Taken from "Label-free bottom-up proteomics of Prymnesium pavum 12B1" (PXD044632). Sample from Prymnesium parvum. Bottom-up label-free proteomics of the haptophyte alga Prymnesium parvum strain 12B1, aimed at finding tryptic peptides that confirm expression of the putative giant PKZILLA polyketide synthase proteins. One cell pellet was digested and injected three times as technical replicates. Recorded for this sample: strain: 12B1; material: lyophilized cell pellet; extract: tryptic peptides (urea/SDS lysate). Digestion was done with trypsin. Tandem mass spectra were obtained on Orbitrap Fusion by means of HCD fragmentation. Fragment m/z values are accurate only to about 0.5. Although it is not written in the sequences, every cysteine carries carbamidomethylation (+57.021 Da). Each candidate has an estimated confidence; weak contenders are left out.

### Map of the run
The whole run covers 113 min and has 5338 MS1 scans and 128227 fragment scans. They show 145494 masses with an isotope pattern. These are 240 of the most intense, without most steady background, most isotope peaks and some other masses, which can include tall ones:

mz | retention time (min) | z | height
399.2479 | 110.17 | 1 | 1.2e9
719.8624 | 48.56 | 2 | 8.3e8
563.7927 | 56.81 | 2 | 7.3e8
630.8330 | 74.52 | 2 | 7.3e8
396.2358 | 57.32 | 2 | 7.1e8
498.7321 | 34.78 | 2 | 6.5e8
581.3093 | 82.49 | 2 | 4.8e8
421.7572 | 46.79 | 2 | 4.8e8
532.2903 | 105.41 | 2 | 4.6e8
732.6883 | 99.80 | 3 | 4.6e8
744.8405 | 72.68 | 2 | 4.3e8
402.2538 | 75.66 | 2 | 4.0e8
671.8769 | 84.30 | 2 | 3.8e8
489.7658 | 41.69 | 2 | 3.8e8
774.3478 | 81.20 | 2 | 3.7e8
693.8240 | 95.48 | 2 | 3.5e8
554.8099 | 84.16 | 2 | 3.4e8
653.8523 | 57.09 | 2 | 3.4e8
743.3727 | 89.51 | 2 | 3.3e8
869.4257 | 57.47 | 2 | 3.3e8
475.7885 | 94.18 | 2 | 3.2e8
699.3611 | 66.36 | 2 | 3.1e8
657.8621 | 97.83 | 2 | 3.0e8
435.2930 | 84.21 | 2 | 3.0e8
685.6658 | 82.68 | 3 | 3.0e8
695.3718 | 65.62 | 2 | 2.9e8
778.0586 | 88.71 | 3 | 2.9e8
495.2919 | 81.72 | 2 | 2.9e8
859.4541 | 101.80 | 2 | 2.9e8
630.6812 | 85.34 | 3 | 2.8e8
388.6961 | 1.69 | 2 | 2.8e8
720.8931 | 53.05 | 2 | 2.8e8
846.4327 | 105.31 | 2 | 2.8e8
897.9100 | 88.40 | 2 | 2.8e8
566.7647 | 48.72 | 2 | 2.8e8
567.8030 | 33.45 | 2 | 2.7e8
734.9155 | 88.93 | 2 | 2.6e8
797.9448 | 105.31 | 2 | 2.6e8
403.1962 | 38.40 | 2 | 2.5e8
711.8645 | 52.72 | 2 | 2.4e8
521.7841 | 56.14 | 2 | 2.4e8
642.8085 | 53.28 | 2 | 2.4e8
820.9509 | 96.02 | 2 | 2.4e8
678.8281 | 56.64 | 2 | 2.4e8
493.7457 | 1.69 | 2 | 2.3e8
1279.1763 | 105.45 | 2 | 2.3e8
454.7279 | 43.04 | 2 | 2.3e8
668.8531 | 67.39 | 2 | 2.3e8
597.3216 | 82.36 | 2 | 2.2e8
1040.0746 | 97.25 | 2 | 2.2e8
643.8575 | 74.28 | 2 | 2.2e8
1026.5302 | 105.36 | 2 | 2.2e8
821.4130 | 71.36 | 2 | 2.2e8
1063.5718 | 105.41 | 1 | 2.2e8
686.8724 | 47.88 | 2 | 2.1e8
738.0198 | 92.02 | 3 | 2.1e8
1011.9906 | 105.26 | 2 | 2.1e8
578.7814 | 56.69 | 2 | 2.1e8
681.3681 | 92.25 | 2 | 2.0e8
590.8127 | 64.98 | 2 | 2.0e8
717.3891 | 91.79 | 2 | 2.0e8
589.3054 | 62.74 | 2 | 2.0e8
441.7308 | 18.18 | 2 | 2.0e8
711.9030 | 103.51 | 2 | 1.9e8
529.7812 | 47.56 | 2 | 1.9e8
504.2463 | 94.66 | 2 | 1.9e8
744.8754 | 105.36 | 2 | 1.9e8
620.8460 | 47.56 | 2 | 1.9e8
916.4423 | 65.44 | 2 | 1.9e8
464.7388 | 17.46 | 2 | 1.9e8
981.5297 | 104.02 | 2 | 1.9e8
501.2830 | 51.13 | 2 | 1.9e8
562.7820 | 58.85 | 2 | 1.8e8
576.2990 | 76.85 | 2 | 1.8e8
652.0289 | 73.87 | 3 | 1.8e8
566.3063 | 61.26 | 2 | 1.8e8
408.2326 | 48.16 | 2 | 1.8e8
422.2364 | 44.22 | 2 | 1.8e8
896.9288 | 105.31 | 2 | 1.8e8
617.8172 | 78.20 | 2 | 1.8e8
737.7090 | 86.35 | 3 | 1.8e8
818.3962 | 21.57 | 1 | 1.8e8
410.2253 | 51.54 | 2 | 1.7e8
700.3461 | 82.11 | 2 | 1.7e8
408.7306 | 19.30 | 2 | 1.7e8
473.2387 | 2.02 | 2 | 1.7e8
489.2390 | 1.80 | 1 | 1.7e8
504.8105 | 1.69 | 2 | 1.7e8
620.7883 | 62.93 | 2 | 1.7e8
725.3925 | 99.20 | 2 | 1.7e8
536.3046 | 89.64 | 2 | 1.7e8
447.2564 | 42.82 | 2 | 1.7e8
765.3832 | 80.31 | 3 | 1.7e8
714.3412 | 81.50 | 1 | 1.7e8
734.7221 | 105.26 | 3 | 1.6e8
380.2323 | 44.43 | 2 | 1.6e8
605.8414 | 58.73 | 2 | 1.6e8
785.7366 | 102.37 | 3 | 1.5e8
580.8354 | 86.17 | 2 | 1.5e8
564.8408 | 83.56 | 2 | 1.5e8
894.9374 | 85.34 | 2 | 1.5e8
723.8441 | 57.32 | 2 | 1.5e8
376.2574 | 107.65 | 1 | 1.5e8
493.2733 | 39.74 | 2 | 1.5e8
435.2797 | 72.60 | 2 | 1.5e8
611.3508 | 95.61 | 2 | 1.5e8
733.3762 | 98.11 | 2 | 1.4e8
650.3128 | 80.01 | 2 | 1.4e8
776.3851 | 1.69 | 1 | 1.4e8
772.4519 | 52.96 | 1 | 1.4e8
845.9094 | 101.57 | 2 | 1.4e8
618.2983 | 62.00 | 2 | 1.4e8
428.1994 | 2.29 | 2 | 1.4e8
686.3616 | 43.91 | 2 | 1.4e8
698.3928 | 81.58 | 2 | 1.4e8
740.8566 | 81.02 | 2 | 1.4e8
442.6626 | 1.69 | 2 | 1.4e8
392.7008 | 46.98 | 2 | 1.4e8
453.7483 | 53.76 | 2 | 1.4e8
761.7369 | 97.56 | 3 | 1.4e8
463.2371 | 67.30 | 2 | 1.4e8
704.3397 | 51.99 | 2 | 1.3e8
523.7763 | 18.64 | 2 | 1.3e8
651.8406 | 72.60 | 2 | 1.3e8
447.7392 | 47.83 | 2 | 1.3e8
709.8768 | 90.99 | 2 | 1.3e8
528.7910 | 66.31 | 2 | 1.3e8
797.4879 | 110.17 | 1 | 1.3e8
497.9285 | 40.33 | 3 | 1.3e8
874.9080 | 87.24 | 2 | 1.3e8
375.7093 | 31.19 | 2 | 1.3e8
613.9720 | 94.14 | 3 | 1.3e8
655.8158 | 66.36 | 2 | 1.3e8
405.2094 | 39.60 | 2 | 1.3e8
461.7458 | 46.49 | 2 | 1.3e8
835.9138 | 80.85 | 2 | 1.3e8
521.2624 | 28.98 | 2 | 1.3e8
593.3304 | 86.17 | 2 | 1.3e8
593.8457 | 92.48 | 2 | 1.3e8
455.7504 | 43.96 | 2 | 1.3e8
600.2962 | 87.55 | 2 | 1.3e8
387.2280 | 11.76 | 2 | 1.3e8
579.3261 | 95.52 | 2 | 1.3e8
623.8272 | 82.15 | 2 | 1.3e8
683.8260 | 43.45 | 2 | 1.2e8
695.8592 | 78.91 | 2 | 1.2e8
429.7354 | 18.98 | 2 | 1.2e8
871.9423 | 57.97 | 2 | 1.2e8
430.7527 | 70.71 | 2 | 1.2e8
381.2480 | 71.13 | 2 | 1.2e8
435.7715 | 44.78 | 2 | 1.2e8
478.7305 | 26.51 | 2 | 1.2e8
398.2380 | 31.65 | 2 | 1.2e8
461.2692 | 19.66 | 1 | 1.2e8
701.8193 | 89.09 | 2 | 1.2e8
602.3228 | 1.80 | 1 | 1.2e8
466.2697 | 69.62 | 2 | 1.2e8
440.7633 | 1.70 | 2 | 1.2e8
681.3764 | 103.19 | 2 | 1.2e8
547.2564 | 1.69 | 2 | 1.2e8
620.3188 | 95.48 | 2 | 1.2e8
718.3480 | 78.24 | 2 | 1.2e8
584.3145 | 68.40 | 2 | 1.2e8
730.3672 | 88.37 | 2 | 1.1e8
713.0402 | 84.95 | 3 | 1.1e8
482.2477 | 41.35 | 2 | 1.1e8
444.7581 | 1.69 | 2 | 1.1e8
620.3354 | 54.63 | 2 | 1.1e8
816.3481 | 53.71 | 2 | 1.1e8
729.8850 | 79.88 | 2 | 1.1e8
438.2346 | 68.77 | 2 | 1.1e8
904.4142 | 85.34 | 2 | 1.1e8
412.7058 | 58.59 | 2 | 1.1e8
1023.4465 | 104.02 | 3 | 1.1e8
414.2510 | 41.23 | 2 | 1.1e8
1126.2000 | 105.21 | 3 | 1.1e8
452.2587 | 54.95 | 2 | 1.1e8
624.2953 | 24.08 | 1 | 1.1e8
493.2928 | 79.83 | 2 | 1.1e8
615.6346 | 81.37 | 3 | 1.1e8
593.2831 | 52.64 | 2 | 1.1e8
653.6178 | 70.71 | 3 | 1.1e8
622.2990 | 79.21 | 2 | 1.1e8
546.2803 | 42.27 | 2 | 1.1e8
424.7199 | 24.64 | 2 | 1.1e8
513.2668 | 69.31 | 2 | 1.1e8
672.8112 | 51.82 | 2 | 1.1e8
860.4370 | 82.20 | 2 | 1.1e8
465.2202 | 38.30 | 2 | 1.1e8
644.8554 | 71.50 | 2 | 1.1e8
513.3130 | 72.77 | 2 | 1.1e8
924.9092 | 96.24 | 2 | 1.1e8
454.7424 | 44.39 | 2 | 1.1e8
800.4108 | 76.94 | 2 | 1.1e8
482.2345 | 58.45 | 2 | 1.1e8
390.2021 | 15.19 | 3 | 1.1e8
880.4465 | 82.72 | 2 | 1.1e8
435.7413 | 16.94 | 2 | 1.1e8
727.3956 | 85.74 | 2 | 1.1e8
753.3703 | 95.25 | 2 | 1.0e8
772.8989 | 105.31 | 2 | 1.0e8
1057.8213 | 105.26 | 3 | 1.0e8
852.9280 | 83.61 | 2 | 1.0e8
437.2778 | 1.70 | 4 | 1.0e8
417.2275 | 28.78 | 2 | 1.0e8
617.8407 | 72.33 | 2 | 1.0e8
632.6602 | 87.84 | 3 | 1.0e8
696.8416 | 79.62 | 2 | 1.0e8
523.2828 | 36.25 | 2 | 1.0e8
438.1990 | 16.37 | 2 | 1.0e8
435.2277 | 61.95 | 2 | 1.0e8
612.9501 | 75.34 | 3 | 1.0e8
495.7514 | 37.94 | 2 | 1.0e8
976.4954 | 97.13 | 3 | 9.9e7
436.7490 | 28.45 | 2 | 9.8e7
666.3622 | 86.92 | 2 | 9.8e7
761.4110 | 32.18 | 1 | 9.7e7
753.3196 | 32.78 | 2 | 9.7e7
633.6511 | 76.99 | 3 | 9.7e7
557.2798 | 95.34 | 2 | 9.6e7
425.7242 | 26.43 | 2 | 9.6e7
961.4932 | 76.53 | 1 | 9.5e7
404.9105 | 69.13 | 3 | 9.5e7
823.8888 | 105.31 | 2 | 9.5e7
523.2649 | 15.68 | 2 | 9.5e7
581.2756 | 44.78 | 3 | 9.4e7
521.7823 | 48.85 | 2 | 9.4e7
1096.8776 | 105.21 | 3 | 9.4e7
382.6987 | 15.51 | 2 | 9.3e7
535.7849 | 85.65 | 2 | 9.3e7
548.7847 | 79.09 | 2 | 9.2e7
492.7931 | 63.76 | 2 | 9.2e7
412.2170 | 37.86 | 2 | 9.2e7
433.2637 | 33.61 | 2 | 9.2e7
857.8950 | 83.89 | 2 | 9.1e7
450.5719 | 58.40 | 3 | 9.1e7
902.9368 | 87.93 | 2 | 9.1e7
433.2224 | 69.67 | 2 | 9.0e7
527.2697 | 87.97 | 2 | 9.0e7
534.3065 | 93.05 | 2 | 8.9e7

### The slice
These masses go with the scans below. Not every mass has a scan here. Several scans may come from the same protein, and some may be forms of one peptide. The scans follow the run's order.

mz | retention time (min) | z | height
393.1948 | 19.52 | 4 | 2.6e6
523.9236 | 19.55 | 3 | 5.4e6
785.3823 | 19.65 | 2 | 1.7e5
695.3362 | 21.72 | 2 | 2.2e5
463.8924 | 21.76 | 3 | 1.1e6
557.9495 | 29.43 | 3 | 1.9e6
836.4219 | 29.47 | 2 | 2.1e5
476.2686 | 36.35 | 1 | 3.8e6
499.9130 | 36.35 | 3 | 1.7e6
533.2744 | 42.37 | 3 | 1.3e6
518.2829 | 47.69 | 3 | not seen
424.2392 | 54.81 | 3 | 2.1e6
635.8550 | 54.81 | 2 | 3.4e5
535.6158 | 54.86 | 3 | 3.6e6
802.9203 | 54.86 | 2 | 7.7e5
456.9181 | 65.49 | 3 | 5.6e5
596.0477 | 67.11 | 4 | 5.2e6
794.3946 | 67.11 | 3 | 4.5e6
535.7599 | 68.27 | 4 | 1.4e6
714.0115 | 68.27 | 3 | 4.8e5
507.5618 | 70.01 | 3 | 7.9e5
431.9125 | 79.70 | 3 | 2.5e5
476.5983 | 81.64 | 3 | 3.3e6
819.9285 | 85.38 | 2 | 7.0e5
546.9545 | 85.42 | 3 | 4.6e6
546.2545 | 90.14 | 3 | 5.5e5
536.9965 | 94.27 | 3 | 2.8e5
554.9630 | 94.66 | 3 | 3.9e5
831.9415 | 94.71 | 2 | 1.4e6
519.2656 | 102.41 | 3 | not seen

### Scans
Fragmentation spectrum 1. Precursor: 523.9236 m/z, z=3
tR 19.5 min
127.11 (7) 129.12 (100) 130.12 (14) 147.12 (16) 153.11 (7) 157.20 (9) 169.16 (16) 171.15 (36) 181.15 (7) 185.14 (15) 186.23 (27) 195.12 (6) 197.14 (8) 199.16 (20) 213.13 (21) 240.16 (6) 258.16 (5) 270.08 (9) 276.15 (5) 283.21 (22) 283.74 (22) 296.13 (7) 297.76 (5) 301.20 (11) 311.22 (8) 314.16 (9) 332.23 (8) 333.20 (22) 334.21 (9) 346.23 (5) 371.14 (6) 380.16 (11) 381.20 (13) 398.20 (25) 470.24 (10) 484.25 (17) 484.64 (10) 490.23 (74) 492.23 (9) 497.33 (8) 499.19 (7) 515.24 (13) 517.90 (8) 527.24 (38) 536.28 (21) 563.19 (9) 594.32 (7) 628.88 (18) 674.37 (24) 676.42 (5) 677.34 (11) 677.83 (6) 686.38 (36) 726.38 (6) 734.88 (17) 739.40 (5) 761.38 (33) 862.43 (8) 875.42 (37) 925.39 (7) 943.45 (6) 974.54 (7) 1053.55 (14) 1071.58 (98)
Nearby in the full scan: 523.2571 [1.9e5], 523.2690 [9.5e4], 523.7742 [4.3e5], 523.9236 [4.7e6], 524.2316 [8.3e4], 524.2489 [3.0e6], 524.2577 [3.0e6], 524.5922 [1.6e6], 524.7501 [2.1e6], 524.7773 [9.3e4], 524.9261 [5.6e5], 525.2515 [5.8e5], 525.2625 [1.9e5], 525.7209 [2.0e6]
Peptide call: TPDGKPVNSFGHGEK
Confidence: almost certain
Labelled peaks: 129.12 is y1-18; 1071.58 is y10; 490.23 is y14(3+); 527.24 is y5; 875.42 is y8; 171.15 is a2; 686.38 is y13(2+); 761.38 is y7; 186.23 is b4(2+); 674.37 is y6; 333.20 is y3; 536.28 is y10(2+); 199.16 is b2; 628.88 is y12(2+); 734.88 is y14(2+); 147.12 is y1; 1053.55 is y10-18; 381.20 is y7(2+); 677.34 is b7-18 or y13-18(2+); 470.24 is y4; 314.16 is b3; 517.90 is p-18(3+); 974.54 is y9; 181.15 is b2-18; 499.19 is b5; 296.13 is b3-18; 371.14 is b4; 276.15 is y2; 258.16 is y2-18

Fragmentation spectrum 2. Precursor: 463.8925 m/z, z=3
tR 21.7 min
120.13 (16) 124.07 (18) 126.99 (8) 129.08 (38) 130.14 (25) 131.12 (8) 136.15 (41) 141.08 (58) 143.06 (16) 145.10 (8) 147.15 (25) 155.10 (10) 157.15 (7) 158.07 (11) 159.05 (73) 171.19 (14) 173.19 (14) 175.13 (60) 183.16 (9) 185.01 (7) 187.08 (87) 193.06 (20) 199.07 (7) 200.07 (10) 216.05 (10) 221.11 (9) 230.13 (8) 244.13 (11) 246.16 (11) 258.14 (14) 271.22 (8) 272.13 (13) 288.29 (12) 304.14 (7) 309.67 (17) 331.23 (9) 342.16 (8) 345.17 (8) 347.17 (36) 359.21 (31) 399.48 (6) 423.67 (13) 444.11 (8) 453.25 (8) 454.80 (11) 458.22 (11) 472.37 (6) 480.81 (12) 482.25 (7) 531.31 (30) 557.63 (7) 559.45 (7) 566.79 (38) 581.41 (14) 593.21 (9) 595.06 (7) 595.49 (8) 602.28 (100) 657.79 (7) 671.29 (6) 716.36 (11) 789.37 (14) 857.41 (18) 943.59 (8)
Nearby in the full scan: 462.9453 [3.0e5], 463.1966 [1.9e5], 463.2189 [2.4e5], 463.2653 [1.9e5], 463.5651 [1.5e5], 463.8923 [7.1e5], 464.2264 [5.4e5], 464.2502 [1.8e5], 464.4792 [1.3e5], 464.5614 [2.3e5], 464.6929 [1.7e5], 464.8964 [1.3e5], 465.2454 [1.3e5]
Peptide call: GEAATNLDRDTAR
Confidence: almost certain
Labelled peaks: 602.28 is y11(2+); 187.08 is b2; 159.05 is a2; 175.13 is y1; 566.79 is y10(2+); 347.17 is y3; 531.31 is y9(2+); 309.67 is y5(2+); 258.14 is b3; 423.67 is y7(2+); 480.81 is y8(2+); 458.22 is p-18(3+); 158.07 is y1-17; 246.16 is y2; 230.13 is a3; 444.11 is y4-18; 657.79 is y12-18(2+); 157.15 is y1-18

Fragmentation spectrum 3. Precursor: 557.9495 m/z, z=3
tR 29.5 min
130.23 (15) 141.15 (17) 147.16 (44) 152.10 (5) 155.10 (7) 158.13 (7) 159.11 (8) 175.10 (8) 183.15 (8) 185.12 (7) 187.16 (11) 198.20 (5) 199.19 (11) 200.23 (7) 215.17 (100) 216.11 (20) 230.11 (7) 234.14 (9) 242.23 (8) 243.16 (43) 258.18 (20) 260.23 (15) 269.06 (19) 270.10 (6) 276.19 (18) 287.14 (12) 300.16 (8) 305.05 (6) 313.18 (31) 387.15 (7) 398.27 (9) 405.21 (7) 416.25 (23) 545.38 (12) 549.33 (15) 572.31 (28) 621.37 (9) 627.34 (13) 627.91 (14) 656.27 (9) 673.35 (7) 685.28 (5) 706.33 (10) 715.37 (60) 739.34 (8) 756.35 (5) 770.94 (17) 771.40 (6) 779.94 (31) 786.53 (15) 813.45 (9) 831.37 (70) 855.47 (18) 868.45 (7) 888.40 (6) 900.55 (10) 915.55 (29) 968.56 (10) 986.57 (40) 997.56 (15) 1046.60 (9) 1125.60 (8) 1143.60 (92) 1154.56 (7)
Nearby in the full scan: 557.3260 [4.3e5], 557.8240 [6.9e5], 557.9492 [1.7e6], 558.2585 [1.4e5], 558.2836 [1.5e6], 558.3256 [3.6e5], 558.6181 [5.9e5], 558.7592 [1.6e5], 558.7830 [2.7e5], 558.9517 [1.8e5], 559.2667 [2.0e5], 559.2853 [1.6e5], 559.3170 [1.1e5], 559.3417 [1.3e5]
Peptide call: LEGTQPSKPLSEEEK
Confidence: almost certain
Labelled peaks: 215.17 is a2; 1143.60 is y10; 831.37 is y7; 715.37 is y13(2+); 147.16 is y1; 243.16 is b2; 779.94 is y14(2+); 572.31 is y10(2+); 416.25 is y7(2+); 258.18 is y2-18; 276.19 is y2; 770.94 is y14-18(2+); 627.34 is y11-18(2+); 813.45 is y7-18 or a8; 1046.60 is y9; 621.37 is y5; 300.16 is b3; 1125.60 is y10-18; 405.21 is y3; 387.15 is y3-18

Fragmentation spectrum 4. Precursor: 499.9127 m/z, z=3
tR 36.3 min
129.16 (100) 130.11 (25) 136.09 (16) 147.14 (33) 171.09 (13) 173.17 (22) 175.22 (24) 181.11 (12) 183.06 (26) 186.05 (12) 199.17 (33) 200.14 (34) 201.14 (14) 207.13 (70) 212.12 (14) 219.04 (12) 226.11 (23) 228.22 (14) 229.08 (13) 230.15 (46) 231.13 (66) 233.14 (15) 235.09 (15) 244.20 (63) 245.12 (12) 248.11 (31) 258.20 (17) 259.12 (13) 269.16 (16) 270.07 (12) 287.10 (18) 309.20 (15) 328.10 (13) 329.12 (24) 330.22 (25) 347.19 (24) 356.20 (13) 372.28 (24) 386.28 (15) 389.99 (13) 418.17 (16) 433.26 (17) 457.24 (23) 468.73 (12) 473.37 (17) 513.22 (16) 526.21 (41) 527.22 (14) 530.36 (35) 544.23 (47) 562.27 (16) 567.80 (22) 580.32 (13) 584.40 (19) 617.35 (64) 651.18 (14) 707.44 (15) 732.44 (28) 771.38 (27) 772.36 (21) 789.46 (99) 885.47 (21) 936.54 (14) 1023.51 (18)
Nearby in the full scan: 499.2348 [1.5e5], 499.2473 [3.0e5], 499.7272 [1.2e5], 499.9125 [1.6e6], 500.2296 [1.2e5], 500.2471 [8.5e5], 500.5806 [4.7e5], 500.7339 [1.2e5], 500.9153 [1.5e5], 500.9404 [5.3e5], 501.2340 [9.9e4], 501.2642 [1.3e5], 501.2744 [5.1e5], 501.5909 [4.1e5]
Peptide call: QFAQSFGDSGTKPK
Confidence: almost certain
Labelled peaks: 129.16 is y1-18; 789.46 is y8; 617.35 is y6; 244.20 is y2; 544.23 is b5-18; 530.36 is y5; 147.14 is y1; 248.11 is a2; 732.44 is y7; 347.19 is b3; 372.28 is y3; 457.24 is b4-18 or y13(3+); 1023.51 is y10; 473.37 is y4; 258.20 is b2-18; 513.22 is b10(2+); 562.27 is b5; 309.20 is y6(2+); 936.54 is y9; 468.73 is y9(2+)

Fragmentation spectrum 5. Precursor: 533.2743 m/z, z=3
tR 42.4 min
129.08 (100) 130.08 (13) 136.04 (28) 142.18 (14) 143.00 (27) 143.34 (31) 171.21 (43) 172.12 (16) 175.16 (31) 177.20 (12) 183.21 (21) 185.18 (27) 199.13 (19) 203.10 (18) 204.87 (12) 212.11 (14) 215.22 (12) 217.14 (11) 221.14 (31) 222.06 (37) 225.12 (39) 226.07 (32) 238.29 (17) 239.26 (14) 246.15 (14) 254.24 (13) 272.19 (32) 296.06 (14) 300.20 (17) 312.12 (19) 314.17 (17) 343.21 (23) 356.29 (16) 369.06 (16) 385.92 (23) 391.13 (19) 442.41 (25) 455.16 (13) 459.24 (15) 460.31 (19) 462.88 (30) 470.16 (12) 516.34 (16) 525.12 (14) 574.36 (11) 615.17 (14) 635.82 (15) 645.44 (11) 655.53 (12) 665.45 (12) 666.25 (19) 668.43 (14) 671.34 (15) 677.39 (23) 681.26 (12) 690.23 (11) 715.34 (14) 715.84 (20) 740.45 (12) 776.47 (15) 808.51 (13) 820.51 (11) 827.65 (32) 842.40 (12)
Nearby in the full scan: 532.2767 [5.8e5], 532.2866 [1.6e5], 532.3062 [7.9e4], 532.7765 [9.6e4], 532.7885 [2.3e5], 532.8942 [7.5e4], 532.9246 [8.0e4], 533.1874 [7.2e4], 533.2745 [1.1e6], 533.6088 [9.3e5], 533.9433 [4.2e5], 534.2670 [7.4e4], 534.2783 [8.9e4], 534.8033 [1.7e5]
Peptide call: QEGAASARARQEAPR
Confidence: highly likely
Labelled peaks: 827.65 is y7; 272.19 is y2; 175.16 is y1; 343.21 is y3; 671.34 is y13(2+); 842.40 is b9

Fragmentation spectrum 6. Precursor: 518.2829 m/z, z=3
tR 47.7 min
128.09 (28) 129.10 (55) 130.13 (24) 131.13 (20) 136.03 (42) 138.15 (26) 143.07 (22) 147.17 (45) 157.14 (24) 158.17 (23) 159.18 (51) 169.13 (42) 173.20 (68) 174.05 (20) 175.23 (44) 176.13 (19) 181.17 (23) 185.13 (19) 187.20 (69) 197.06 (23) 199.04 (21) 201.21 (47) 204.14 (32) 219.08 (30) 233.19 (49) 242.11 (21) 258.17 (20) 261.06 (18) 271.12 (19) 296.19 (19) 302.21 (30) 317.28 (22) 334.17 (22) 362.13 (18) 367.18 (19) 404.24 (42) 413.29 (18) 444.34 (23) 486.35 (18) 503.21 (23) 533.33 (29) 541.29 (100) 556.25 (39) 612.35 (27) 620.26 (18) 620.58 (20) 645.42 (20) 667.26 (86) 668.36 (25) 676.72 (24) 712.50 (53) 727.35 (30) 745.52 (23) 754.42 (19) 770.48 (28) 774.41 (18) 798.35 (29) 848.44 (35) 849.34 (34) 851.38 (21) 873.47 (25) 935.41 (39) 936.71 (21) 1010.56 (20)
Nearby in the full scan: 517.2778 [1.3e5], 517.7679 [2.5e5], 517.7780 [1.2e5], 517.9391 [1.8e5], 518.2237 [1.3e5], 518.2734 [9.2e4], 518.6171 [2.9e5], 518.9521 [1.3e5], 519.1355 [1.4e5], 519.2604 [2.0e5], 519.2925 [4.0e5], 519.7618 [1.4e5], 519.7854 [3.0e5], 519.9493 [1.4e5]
Peptide call: VTLQTHQELVSAAR
Confidence: almost certain
Labelled peaks: 173.20 is a2; 159.18 is y3(2+); 201.21 is b2; 175.23 is y1; 404.24 is y4; 556.25 is y10(2+); 873.47 is y8; 157.14 is y1-18; 745.52 is y7; 503.21 is y5; 317.28 is y3; 1010.56 is y9; 620.58 is y11(2+); 645.42 is b12-18(2+); 296.19 is b3-18; 486.35 is y5-17

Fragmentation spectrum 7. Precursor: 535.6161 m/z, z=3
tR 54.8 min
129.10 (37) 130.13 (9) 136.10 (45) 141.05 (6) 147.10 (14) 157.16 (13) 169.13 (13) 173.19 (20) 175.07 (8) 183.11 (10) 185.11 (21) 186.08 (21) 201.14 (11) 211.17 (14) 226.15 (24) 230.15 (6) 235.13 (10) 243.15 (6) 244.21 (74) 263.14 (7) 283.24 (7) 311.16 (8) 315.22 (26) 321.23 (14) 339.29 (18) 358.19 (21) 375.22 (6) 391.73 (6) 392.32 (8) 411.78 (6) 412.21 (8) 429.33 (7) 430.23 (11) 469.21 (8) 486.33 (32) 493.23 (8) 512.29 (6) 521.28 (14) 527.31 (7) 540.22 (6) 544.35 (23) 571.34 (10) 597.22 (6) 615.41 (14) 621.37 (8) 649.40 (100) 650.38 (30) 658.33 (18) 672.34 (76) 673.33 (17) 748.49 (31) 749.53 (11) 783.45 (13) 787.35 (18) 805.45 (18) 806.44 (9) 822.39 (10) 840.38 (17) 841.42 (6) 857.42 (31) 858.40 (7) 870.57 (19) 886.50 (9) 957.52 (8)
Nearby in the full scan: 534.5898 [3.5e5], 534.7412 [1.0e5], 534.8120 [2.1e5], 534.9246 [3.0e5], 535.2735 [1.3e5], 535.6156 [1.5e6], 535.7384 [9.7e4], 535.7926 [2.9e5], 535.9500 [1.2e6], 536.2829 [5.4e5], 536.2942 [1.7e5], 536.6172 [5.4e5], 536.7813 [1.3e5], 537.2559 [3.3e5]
Peptide call: KPIFYVGQGANDAPK
Confidence: almost certain
Labelled peaks: 649.40 is b5; 672.34 is y7; 244.21 is y2; 136.10 is Y immonium; 129.10 is y1-18; 486.33 is b4; 857.42 is y9; 748.49 is b6; 650.38 is b5 isotope; 315.22 is y3; 226.15 is b2; 544.35 is y5; 805.45 is b7; 339.29 is b3; 840.38 is y9-17; 673.33 is y7 isotope; 615.41 is y6; 321.23 is b3-18; 147.10 is y1; 749.53 is b6 isotope; 430.23 is y4; 806.44 is b7 isotope; 412.21 is y4-18; 621.37 is a5; 858.40 is y9 isotope; 527.31 is y5-17; 429.33 is y9(2+); 597.22 is y6-18; 841.42 is y9-17 isotope; 391.73 is y8-18(2+)

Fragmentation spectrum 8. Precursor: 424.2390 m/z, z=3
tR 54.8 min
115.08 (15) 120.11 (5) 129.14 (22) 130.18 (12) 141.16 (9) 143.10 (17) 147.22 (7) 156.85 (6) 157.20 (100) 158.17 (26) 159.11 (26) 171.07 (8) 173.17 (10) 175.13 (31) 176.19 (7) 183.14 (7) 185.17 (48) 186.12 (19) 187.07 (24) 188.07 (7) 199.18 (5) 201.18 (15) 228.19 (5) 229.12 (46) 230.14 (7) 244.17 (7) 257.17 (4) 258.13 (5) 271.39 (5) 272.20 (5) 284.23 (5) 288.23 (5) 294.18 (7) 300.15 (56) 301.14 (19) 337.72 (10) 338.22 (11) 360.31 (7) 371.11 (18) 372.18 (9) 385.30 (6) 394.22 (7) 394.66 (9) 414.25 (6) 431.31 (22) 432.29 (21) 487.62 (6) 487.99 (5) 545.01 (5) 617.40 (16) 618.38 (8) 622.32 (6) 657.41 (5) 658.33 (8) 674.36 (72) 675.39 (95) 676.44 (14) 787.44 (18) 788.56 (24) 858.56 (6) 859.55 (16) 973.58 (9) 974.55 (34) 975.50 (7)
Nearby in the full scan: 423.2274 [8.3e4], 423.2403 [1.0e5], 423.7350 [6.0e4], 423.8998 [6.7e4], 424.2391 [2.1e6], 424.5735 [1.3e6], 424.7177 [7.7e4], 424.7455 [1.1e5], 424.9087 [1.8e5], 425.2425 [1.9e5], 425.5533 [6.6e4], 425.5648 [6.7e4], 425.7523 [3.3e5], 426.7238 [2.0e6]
Peptide call: LAIDALGGEAGKR
Confidence: almost certain
Labelled peaks: 157.20 is a2; 674.36 is y7; 300.15 is y6-18(2+); 185.17 is b2; 175.13 is y1; 431.31 is y4; 787.44 is y8; 617.40 is y6; 337.72 is y7(2+); 394.66 is y8(2+); 973.58 is y10; 618.38 is y6 isotope; 360.31 is y3; 414.25 is y4-17; 858.56 is y9

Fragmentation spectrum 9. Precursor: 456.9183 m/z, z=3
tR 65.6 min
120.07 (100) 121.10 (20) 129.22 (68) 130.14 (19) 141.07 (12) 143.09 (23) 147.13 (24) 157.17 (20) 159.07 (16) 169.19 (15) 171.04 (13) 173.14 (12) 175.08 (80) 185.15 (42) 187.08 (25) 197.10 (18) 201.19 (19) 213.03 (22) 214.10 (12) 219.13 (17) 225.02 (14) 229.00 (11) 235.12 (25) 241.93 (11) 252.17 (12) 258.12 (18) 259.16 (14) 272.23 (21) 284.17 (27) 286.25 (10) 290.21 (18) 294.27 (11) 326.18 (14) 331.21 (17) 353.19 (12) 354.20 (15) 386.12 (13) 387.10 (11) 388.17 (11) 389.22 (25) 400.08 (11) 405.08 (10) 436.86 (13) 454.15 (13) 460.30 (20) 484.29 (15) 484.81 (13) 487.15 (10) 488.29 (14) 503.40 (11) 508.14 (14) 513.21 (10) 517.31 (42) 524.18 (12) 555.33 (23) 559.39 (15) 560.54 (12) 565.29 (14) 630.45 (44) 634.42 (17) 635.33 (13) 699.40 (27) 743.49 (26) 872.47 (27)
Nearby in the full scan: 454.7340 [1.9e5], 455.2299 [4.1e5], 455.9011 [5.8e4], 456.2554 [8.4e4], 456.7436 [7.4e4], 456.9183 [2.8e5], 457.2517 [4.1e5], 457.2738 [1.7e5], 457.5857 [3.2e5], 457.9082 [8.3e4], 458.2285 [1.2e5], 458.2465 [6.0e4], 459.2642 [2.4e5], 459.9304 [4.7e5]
Peptide call: AAPDAAEILKVDR
Confidence: almost certain
Labelled peaks: 175.08 is y1; 630.45 is y5; 517.31 is y4; 872.47 is y7; 743.49 is y6; 389.22 is y3; 143.09 is b2; 290.21 is y2; 565.29 is y10(2+); 436.86 is y7(2+)

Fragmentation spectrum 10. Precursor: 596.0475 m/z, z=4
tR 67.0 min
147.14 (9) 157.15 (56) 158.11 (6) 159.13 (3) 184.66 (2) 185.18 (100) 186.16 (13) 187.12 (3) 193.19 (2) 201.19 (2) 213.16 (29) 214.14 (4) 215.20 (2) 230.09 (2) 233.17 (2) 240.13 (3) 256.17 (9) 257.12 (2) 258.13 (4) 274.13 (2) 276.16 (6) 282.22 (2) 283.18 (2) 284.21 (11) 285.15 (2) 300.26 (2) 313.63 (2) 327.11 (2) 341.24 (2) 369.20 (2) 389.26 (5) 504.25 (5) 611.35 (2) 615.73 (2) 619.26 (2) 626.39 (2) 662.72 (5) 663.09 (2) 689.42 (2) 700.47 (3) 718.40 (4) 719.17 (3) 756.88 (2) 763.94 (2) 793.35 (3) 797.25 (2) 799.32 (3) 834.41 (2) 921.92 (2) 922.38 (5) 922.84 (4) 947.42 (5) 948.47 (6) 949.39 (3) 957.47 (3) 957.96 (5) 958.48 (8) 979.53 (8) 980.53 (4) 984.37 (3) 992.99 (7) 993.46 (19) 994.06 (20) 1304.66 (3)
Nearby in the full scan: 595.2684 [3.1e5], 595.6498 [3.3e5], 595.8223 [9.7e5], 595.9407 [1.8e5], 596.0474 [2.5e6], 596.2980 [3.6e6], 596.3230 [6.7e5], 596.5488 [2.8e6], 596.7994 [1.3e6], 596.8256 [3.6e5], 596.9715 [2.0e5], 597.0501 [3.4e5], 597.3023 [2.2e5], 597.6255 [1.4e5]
Peptide call: VIAIAASDEHADKINDVDDIEK
Confidence: almost certain
Labelled peaks: 185.18 is a2; 213.16 is b2; 284.21 is b3; 147.14 is y1; 256.17 is a3; 979.53 is a10; 992.99 is y18(2+); 276.16 is y2; 504.25 is y4; 389.26 is y3; 947.42 is y8; 258.13 is y2-18; 718.40 is y6; 1304.66 is b13-17; 957.47 is y17(2+); 626.39 is b7; 921.92 is y16(2+); 619.26 is y5

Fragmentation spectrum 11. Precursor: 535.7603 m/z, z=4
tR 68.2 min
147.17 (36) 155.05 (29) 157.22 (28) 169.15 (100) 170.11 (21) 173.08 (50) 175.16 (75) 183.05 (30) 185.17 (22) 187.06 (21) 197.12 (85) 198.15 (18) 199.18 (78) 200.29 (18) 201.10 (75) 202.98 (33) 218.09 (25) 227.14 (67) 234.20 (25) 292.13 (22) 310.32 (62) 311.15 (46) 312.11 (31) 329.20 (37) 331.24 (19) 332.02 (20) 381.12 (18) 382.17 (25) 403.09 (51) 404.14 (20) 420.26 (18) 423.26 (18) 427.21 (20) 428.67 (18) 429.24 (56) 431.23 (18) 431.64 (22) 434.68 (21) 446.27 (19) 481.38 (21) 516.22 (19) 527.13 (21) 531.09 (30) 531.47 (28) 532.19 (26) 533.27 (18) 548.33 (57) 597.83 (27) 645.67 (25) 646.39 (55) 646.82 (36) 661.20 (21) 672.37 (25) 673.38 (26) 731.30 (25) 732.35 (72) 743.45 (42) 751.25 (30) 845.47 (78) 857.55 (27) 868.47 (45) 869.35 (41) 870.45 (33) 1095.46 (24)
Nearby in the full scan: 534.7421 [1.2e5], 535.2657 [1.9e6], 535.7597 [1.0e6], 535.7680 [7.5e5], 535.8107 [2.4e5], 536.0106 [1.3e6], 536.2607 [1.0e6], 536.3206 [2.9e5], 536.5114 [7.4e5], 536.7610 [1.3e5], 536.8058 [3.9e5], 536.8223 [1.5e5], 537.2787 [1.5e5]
Peptide call: AMAEQYGVPVILHTDHCAK
Confidence: almost certain
Labelled peaks: 175.16 is a2; 403.09 is b4; 868.47 is y7; 147.17 is y1; 646.82 is y17(3+); 202.98 is b2; 531.09 is b5; 751.25 is b7; 218.09 is y2; 645.67 is y11(2+); 731.30 is y6; 434.68 is y7(2+); 431.23 is y11(3+)

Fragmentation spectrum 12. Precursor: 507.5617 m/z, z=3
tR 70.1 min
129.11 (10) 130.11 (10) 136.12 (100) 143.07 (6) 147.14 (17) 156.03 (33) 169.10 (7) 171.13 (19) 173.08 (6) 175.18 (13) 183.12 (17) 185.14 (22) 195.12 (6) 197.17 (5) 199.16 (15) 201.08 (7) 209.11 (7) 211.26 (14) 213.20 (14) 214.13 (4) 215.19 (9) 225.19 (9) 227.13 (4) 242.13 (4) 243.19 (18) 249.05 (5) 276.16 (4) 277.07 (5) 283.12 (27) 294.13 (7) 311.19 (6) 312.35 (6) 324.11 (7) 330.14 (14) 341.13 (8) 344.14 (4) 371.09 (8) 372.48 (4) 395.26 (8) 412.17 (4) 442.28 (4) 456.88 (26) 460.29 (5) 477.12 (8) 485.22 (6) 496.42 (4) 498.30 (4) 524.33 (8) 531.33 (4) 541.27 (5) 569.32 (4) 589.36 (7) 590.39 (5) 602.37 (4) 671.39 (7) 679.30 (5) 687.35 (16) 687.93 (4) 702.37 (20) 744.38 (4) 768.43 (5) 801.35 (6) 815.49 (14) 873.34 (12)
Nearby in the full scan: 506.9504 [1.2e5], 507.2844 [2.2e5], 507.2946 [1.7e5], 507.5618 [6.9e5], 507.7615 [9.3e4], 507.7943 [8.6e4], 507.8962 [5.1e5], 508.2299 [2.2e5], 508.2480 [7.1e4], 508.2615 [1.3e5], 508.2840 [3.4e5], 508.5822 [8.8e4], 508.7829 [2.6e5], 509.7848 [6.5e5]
Peptide call: YFEAHGEPLFSSH
Confidence: almost certain
Labelled peaks: 136.12 is Y immonium; 156.03 is y1; 283.12 is a2; 243.19 is y2; 687.35 is y6; 330.14 is y3; 873.34 is y8; 225.19 is y2-18; 477.12 is y4; 311.19 is b2; 679.30 is y12(2+); 541.27 is y10(2+); 412.17 is a3

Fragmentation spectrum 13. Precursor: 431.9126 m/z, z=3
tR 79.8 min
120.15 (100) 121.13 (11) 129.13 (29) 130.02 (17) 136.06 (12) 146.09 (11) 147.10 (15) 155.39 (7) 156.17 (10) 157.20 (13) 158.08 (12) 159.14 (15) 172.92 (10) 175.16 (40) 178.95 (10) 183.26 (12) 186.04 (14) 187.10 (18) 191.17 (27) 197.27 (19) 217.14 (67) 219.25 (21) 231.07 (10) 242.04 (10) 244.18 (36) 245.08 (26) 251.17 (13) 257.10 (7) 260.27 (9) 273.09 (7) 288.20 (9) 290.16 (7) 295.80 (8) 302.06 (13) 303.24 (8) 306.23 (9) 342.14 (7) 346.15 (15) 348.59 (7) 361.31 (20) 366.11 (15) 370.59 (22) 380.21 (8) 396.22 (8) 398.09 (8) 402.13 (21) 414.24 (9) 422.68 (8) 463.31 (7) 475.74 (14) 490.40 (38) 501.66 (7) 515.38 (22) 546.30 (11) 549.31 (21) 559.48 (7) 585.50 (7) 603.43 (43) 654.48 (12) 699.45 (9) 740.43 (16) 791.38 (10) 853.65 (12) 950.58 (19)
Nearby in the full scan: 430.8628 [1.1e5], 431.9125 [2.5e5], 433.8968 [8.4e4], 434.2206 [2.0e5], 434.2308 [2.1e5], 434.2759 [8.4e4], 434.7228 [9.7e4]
Peptide call: VPFPLHIESVR
Confidence: almost certain
Labelled peaks: 120.15 is F immonium; 603.43 is y5; 175.16 is y1; 490.40 is y4; 549.31 is y9(2+); 361.31 is y3; 950.58 is y8; 197.27 is b2; 740.43 is y6; 157.20 is y1-18; 853.65 is y7; 585.50 is y5-18

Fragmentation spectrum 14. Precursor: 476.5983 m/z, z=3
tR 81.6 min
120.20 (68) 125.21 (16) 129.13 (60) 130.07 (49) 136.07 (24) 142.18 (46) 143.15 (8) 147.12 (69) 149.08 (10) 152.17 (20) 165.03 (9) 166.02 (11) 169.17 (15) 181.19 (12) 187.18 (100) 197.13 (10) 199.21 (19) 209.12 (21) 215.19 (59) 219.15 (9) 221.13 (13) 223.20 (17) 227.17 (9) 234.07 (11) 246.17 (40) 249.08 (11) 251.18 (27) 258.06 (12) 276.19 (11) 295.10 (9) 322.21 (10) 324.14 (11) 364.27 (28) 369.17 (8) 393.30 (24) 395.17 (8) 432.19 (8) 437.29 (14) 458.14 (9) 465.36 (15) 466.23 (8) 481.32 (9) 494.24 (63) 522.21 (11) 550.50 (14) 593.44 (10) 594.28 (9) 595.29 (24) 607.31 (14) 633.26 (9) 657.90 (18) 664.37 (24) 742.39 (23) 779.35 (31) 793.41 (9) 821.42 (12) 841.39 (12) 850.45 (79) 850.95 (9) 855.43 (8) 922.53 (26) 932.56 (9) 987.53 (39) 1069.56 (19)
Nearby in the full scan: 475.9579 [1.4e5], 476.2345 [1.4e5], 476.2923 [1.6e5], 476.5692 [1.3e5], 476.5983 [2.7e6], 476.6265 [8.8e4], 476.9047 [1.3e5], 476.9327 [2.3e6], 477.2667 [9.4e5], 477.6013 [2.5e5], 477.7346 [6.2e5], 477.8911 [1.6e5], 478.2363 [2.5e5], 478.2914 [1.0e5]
Peptide call: LTLLHADAAEFVK
Confidence: almost certain
Labelled peaks: 187.18 is a2; 850.45 is y8; 147.12 is y1; 120.20 is F immonium; 494.24 is y9(2+); 129.13 is y1-18; 215.19 is b2; 246.17 is y2; 987.53 is y9; 779.35 is y7; 664.37 is y6; 393.30 is y3; 657.90 is y12(2+); 607.31 is y11(2+); 522.21 is y4; 593.44 is y5; 197.13 is b2-18 or y3(2+)

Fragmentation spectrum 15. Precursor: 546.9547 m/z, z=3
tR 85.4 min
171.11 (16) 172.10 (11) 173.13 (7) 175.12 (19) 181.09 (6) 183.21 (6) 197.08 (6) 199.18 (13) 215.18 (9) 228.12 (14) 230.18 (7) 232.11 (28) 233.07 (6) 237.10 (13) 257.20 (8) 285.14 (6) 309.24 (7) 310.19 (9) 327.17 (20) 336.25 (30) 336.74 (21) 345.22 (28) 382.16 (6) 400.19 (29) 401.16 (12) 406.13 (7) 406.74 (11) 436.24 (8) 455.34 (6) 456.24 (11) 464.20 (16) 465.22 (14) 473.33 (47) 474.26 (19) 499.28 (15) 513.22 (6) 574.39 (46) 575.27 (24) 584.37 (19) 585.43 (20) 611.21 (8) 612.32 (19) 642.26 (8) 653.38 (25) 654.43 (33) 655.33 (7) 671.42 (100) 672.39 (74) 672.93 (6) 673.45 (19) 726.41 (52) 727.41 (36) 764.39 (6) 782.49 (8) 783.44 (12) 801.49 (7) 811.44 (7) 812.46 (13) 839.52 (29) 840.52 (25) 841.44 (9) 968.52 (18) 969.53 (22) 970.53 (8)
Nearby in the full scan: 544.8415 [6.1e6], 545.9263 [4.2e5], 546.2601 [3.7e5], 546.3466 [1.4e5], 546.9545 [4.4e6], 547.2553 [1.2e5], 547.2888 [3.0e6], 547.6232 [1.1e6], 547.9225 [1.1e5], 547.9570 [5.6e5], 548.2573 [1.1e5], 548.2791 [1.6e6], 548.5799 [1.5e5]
Peptide call: GGLVHFDIEPTQIGR
Confidence: almost certain
Labelled peaks: 671.42 is y6; 726.41 is b7; 473.33 is y4; 574.39 is y5; 654.43 is y6-17; 336.25 is y6(2+); 839.52 is b8; 232.11 is y2; 345.22 is y3; 653.38 is y6-18; 575.27 is y5 isotope; 327.17 is b4 or y3-18; 474.26 is y4 isotope; 175.12 is y1; 968.52 is b9; 464.20 is b5; 228.12 is b3; 215.18 is y2-17; 782.49 is y7-18 or y14-18(2+); 309.24 is b4-18; 655.33 is y6-17 isotope; 455.34 is y4-18

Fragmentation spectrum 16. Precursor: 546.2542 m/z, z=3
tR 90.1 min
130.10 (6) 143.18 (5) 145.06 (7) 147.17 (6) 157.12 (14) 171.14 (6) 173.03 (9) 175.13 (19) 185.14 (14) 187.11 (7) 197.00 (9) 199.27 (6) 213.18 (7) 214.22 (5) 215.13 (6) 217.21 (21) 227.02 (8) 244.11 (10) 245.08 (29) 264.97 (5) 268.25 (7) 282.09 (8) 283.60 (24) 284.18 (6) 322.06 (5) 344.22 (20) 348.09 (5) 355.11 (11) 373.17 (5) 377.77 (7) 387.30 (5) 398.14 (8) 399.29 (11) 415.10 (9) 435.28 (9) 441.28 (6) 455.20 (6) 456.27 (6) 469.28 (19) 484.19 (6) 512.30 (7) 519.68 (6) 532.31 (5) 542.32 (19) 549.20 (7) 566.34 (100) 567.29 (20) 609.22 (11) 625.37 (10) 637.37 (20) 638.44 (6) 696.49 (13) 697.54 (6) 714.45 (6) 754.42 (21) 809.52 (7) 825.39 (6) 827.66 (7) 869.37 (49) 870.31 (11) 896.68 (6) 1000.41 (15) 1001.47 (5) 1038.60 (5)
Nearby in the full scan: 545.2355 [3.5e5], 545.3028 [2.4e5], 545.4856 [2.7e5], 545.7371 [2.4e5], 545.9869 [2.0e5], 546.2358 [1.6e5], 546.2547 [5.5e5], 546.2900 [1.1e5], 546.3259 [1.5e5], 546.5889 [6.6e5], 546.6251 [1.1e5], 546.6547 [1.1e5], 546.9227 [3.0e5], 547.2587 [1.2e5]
Peptide call: FLHGSPDDMAPFFR
Confidence: almost certain
Labelled peaks: 566.34 is y4; 869.37 is b8; 283.60 is y4(2+); 754.42 is b7; 637.37 is y5; 567.29 is y4 isotope; 175.13 is y1; 542.32 is b5; 469.28 is y3; 1000.41 is b9; 157.12 is y1-18; 870.31 is b8 isotope; 435.28 is b8(2+); 398.14 is b3; 377.77 is b7(2+); 455.20 is b4; 638.44 is y5 isotope; 1001.47 is b9 isotope

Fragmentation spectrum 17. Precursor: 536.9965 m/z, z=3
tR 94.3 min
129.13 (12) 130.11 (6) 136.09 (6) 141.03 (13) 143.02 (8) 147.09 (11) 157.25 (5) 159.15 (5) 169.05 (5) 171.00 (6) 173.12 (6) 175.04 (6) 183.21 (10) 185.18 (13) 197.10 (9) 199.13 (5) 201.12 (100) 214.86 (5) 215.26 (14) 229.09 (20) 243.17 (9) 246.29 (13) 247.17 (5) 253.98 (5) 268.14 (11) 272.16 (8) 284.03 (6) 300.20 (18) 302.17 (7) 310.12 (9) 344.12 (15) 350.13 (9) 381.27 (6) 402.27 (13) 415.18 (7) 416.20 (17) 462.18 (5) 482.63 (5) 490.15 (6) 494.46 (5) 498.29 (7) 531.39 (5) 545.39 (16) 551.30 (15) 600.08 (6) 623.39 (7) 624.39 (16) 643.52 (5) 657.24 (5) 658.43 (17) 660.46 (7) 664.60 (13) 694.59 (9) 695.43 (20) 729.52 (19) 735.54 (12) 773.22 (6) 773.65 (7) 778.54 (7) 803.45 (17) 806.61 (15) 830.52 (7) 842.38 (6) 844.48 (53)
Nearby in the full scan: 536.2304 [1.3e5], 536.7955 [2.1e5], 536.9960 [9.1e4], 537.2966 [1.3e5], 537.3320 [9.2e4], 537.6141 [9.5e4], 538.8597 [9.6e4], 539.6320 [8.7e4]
Peptide call: RPPSLLAAPAVLLYK
Confidence: almost certain
Labelled peaks: 803.45 is y7; 551.30 is b5; 806.61 is b8; 664.60 is b6; 402.27 is y7(2+); 129.13 is a1 or y1-18; 735.54 is b7; 147.09 is y1; 310.12 is y2; 136.09 is Y immonium

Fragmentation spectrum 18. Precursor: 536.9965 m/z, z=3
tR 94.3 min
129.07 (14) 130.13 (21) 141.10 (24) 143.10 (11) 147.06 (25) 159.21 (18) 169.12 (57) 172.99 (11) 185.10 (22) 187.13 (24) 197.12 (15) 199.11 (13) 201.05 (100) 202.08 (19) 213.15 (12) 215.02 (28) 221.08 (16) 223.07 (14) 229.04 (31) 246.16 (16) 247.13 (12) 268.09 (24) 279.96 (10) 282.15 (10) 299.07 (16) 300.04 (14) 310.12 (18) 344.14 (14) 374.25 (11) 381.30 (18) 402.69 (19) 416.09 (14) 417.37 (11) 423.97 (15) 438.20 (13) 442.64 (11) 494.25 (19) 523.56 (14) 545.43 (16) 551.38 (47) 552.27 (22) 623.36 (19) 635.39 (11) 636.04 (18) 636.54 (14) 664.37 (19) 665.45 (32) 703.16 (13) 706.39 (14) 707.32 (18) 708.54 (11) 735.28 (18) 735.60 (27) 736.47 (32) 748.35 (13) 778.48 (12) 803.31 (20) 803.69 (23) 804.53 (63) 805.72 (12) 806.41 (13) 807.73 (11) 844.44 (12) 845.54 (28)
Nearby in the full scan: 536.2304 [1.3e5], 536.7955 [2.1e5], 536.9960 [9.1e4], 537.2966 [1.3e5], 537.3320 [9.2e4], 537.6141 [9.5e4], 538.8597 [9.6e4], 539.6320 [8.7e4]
The same precursor as scan 17 and at about the same time. The peaks in common include scan 17's b5, b6, b7, b8, y1 and y2.
Peptide call: RPPSLLAAPAVLLYK
Confidence: almost certain
Labelled peaks: 551.38 is b5; 735.60 is b7; 147.06 is y1; 552.27 is b5 isotope; 130.13 is y1-17; 664.37 is b6; 310.12 is y2; 706.39 is y6; 129.07 is a1 or y1-18; 438.20 is b4 or y8(2+); 806.41 is b8; 635.39 is y5

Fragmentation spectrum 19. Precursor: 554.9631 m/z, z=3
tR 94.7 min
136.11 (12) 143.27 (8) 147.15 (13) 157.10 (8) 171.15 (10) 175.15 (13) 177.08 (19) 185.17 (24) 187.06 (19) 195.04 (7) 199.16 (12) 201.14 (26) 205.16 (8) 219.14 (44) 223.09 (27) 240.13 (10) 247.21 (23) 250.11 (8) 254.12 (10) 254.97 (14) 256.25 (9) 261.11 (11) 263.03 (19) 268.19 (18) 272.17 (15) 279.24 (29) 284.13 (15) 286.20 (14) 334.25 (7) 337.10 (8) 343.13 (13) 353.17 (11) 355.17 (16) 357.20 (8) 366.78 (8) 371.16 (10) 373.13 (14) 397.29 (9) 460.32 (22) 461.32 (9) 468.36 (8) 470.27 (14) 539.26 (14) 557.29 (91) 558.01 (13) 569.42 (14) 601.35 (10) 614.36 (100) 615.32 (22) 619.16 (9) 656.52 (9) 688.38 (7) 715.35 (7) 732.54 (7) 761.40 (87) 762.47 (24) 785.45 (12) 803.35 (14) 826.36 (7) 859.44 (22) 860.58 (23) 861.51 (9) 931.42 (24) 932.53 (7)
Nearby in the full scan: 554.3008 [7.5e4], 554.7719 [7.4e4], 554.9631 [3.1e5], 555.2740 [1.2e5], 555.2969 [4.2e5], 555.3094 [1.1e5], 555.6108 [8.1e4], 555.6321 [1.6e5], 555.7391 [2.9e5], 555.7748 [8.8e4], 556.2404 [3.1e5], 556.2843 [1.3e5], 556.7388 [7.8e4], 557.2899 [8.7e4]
Peptide call: VFSPSTIAVFGPSTPR
Confidence: almost certain
Labelled peaks: 614.36 is y6; 557.29 is y5; 761.40 is y7; 219.14 is a2; 279.24 is y5(2+); 931.42 is y9; 762.47 is y7 isotope; 860.58 is y8; 247.21 is b2; 460.32 is y4; 615.32 is y6 isotope; 355.17 is y3-18; 272.17 is y2; 803.35 is b8; 539.26 is y5-18; 373.13 is y3; 175.15 is y1; 601.35 is b6-18; 254.12 is y2-18; 619.16 is b6; 861.51 is y8 isotope; 461.32 is y4 isotope; 157.10 is y1-18; 366.78 is b7(2+); 334.25 is b3; 932.53 is y9 isotope; 732.54 is b7

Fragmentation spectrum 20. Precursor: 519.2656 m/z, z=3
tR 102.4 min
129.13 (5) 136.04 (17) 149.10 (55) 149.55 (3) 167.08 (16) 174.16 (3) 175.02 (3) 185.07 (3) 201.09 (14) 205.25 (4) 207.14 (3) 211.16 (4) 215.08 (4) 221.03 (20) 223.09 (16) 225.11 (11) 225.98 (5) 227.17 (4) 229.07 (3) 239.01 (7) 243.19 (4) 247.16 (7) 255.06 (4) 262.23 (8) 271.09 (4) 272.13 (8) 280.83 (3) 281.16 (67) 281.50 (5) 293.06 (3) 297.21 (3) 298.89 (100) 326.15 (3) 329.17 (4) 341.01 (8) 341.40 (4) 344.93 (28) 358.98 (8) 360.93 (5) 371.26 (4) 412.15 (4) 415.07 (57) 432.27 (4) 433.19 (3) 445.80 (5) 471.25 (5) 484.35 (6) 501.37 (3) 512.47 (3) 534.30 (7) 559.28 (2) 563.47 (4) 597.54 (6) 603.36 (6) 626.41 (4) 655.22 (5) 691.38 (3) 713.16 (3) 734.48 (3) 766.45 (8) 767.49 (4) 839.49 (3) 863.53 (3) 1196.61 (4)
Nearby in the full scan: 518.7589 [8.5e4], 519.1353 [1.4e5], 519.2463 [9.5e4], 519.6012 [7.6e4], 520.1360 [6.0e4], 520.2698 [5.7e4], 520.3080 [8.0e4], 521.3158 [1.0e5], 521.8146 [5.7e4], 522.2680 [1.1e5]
Peptide call: MDIEGFEHIIVPR
Confidence: almost certain
Labelled peaks: 358.98 is y6-18(2+); 272.13 is y2; 534.30 is y9(2+); 247.16 is b2; 597.54 is y5; 484.35 is y4; 432.27 is y7(2+); 371.26 is y3; 1196.61 is y10; 691.38 is b12(2+); 229.07 is b2-18; 713.16 is y12(2+); 863.53 is y7; 175.02 is y1; 734.48 is y6

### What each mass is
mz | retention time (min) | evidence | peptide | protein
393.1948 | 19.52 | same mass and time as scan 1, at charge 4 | TPDGKPVNSFGHGEK | inorganic diphosphatase (A0AB34IS95)
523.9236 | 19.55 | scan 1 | TPDGKPVNSFGHGEK | inorganic diphosphatase (A0AB34IS95)
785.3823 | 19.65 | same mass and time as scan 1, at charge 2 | TPDGKPVNSFGHGEK | inorganic diphosphatase (A0AB34IS95)
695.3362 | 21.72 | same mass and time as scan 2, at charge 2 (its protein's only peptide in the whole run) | GEAATNLDRDTAR | Plastid lipid-associated protein/fibrillin conserved domain-containing protein (A0AB34JK46) (rests on one peptide)
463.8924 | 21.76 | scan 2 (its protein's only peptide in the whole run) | GEAATNLDRDTAR | Plastid lipid-associated protein/fibrillin conserved domain-containing protein (A0AB34JK46) (rests on one peptide)
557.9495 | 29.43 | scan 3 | LEGTQPSKPLSEEEK | Uncharacterized protein (A0AB34IP31)
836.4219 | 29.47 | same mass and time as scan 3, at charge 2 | LEGTQPSKPLSEEEK | Uncharacterized protein (A0AB34IP31)
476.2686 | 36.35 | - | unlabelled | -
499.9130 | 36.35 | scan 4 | QFAQSFGDSGTKPK | enoyl-[acyl-carrier-protein] reductase (A0AB34J974)
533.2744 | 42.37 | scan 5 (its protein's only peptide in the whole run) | QEGAASARARQEAPR | KIF-binding protein (A0AB34K481) (rests on one peptide)
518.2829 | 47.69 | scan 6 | VTLQTHQELVSAAR | SAP domain-containing protein (A0AB34K5P4)
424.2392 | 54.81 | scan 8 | LAIDALGGEAGKR | enoyl-[acyl-carrier-protein] reductase (A0AB34J974)
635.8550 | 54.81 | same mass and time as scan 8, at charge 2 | LAIDALGGEAGKR | enoyl-[acyl-carrier-protein] reductase (A0AB34J974)
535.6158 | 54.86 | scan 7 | KPIFYVGQGANDAPK | Acetolactate synthase (A0AB34J562)
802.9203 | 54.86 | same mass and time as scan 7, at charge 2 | KPIFYVGQGANDAPK | Acetolactate synthase (A0AB34J562)
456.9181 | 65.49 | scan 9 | AAPDAAEILKVDR | Uncharacterized protein (A0AB34IIS2)
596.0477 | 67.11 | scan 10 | VIAIAASDEHADKINDVDDIEK | inorganic diphosphatase (A0AB34IS95)
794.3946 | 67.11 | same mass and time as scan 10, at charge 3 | VIAIAASDEHADKINDVDDIEK | inorganic diphosphatase (A0AB34IS95)
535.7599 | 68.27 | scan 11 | AMAEQYGVPVILHTDHCAK | fructose-bisphosphate aldolase (A0AB34K6M5)
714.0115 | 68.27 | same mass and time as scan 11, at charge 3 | AMAEQYGVPVILHTDHCAK | fructose-bisphosphate aldolase (A0AB34K6M5)
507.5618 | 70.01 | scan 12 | YFEAHGEPLFSSH | fructose-bisphosphate aldolase (A0AB34K6M5)
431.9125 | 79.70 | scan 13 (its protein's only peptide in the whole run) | VPFPLHIESVR | Aminoglycoside phosphotransferase domain-containing protein (A0AB34JZL7) (rests on one peptide)
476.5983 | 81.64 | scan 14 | LTLLHADAAEFVK | PABS domain-containing protein (A0AB34IJR8)
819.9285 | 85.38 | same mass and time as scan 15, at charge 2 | GGLVHFDIEPTQIGR | Acetolactate synthase (A0AB34J562)
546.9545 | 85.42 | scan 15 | GGLVHFDIEPTQIGR | Acetolactate synthase (A0AB34J562)
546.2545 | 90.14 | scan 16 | FLHGSPDDMAPFFR | RNA helicase (A0AB34K638)
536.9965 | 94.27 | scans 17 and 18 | RPPSLLAAPAVLLYK | Uncharacterized protein (A0AB34IIS2)
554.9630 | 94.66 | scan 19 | VFSPSTIAVFGPSTPR | L-threonine 3-dehydrogenase, mitochondrial (A0AB34IFW9)
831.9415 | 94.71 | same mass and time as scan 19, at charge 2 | VFSPSTIAVFGPSTPR | L-threonine 3-dehydrogenase, mitochondrial (A0AB34IFW9)
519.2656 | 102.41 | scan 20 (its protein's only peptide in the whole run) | MDIEGFEHIIVPR | Methyltransferase FkbM domain-containing protein (A0AB34JG92) (rests on one peptide)

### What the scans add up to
- Scans 1 and 10: 2 peptides of inorganic diphosphatase (AB1Y20_007923, A0AB34IS95). These scans cover residues 187-208 and 226-240 of its 276 residues.
- Scans 4 and 8: 2 peptides of enoyl-[acyl-carrier-protein] reductase (AB1Y20_004257, A0AB34J974). These scans cover residues 75-88 and 401-413 of its 654 residues.
- Scans 7 and 15: 2 peptides of Acetolactate synthase (AB1Y20_005076, A0AB34J562). These scans cover residues 242-256 and 339-353 of its 621 residues.
- Scans 9, 17 and 18: 2 peptides of Uncharacterized protein (AB1Y20_011637, A0AB34IIS2). These scans cover residues 36-50 and 75-87 of its 358 residues.
- Scans 11 and 12: 2 peptides of fructose-bisphosphate aldolase (AB1Y20_009884, A0AB34K6M5). These scans cover residues 151-169 and 185-197 of its 444 residues.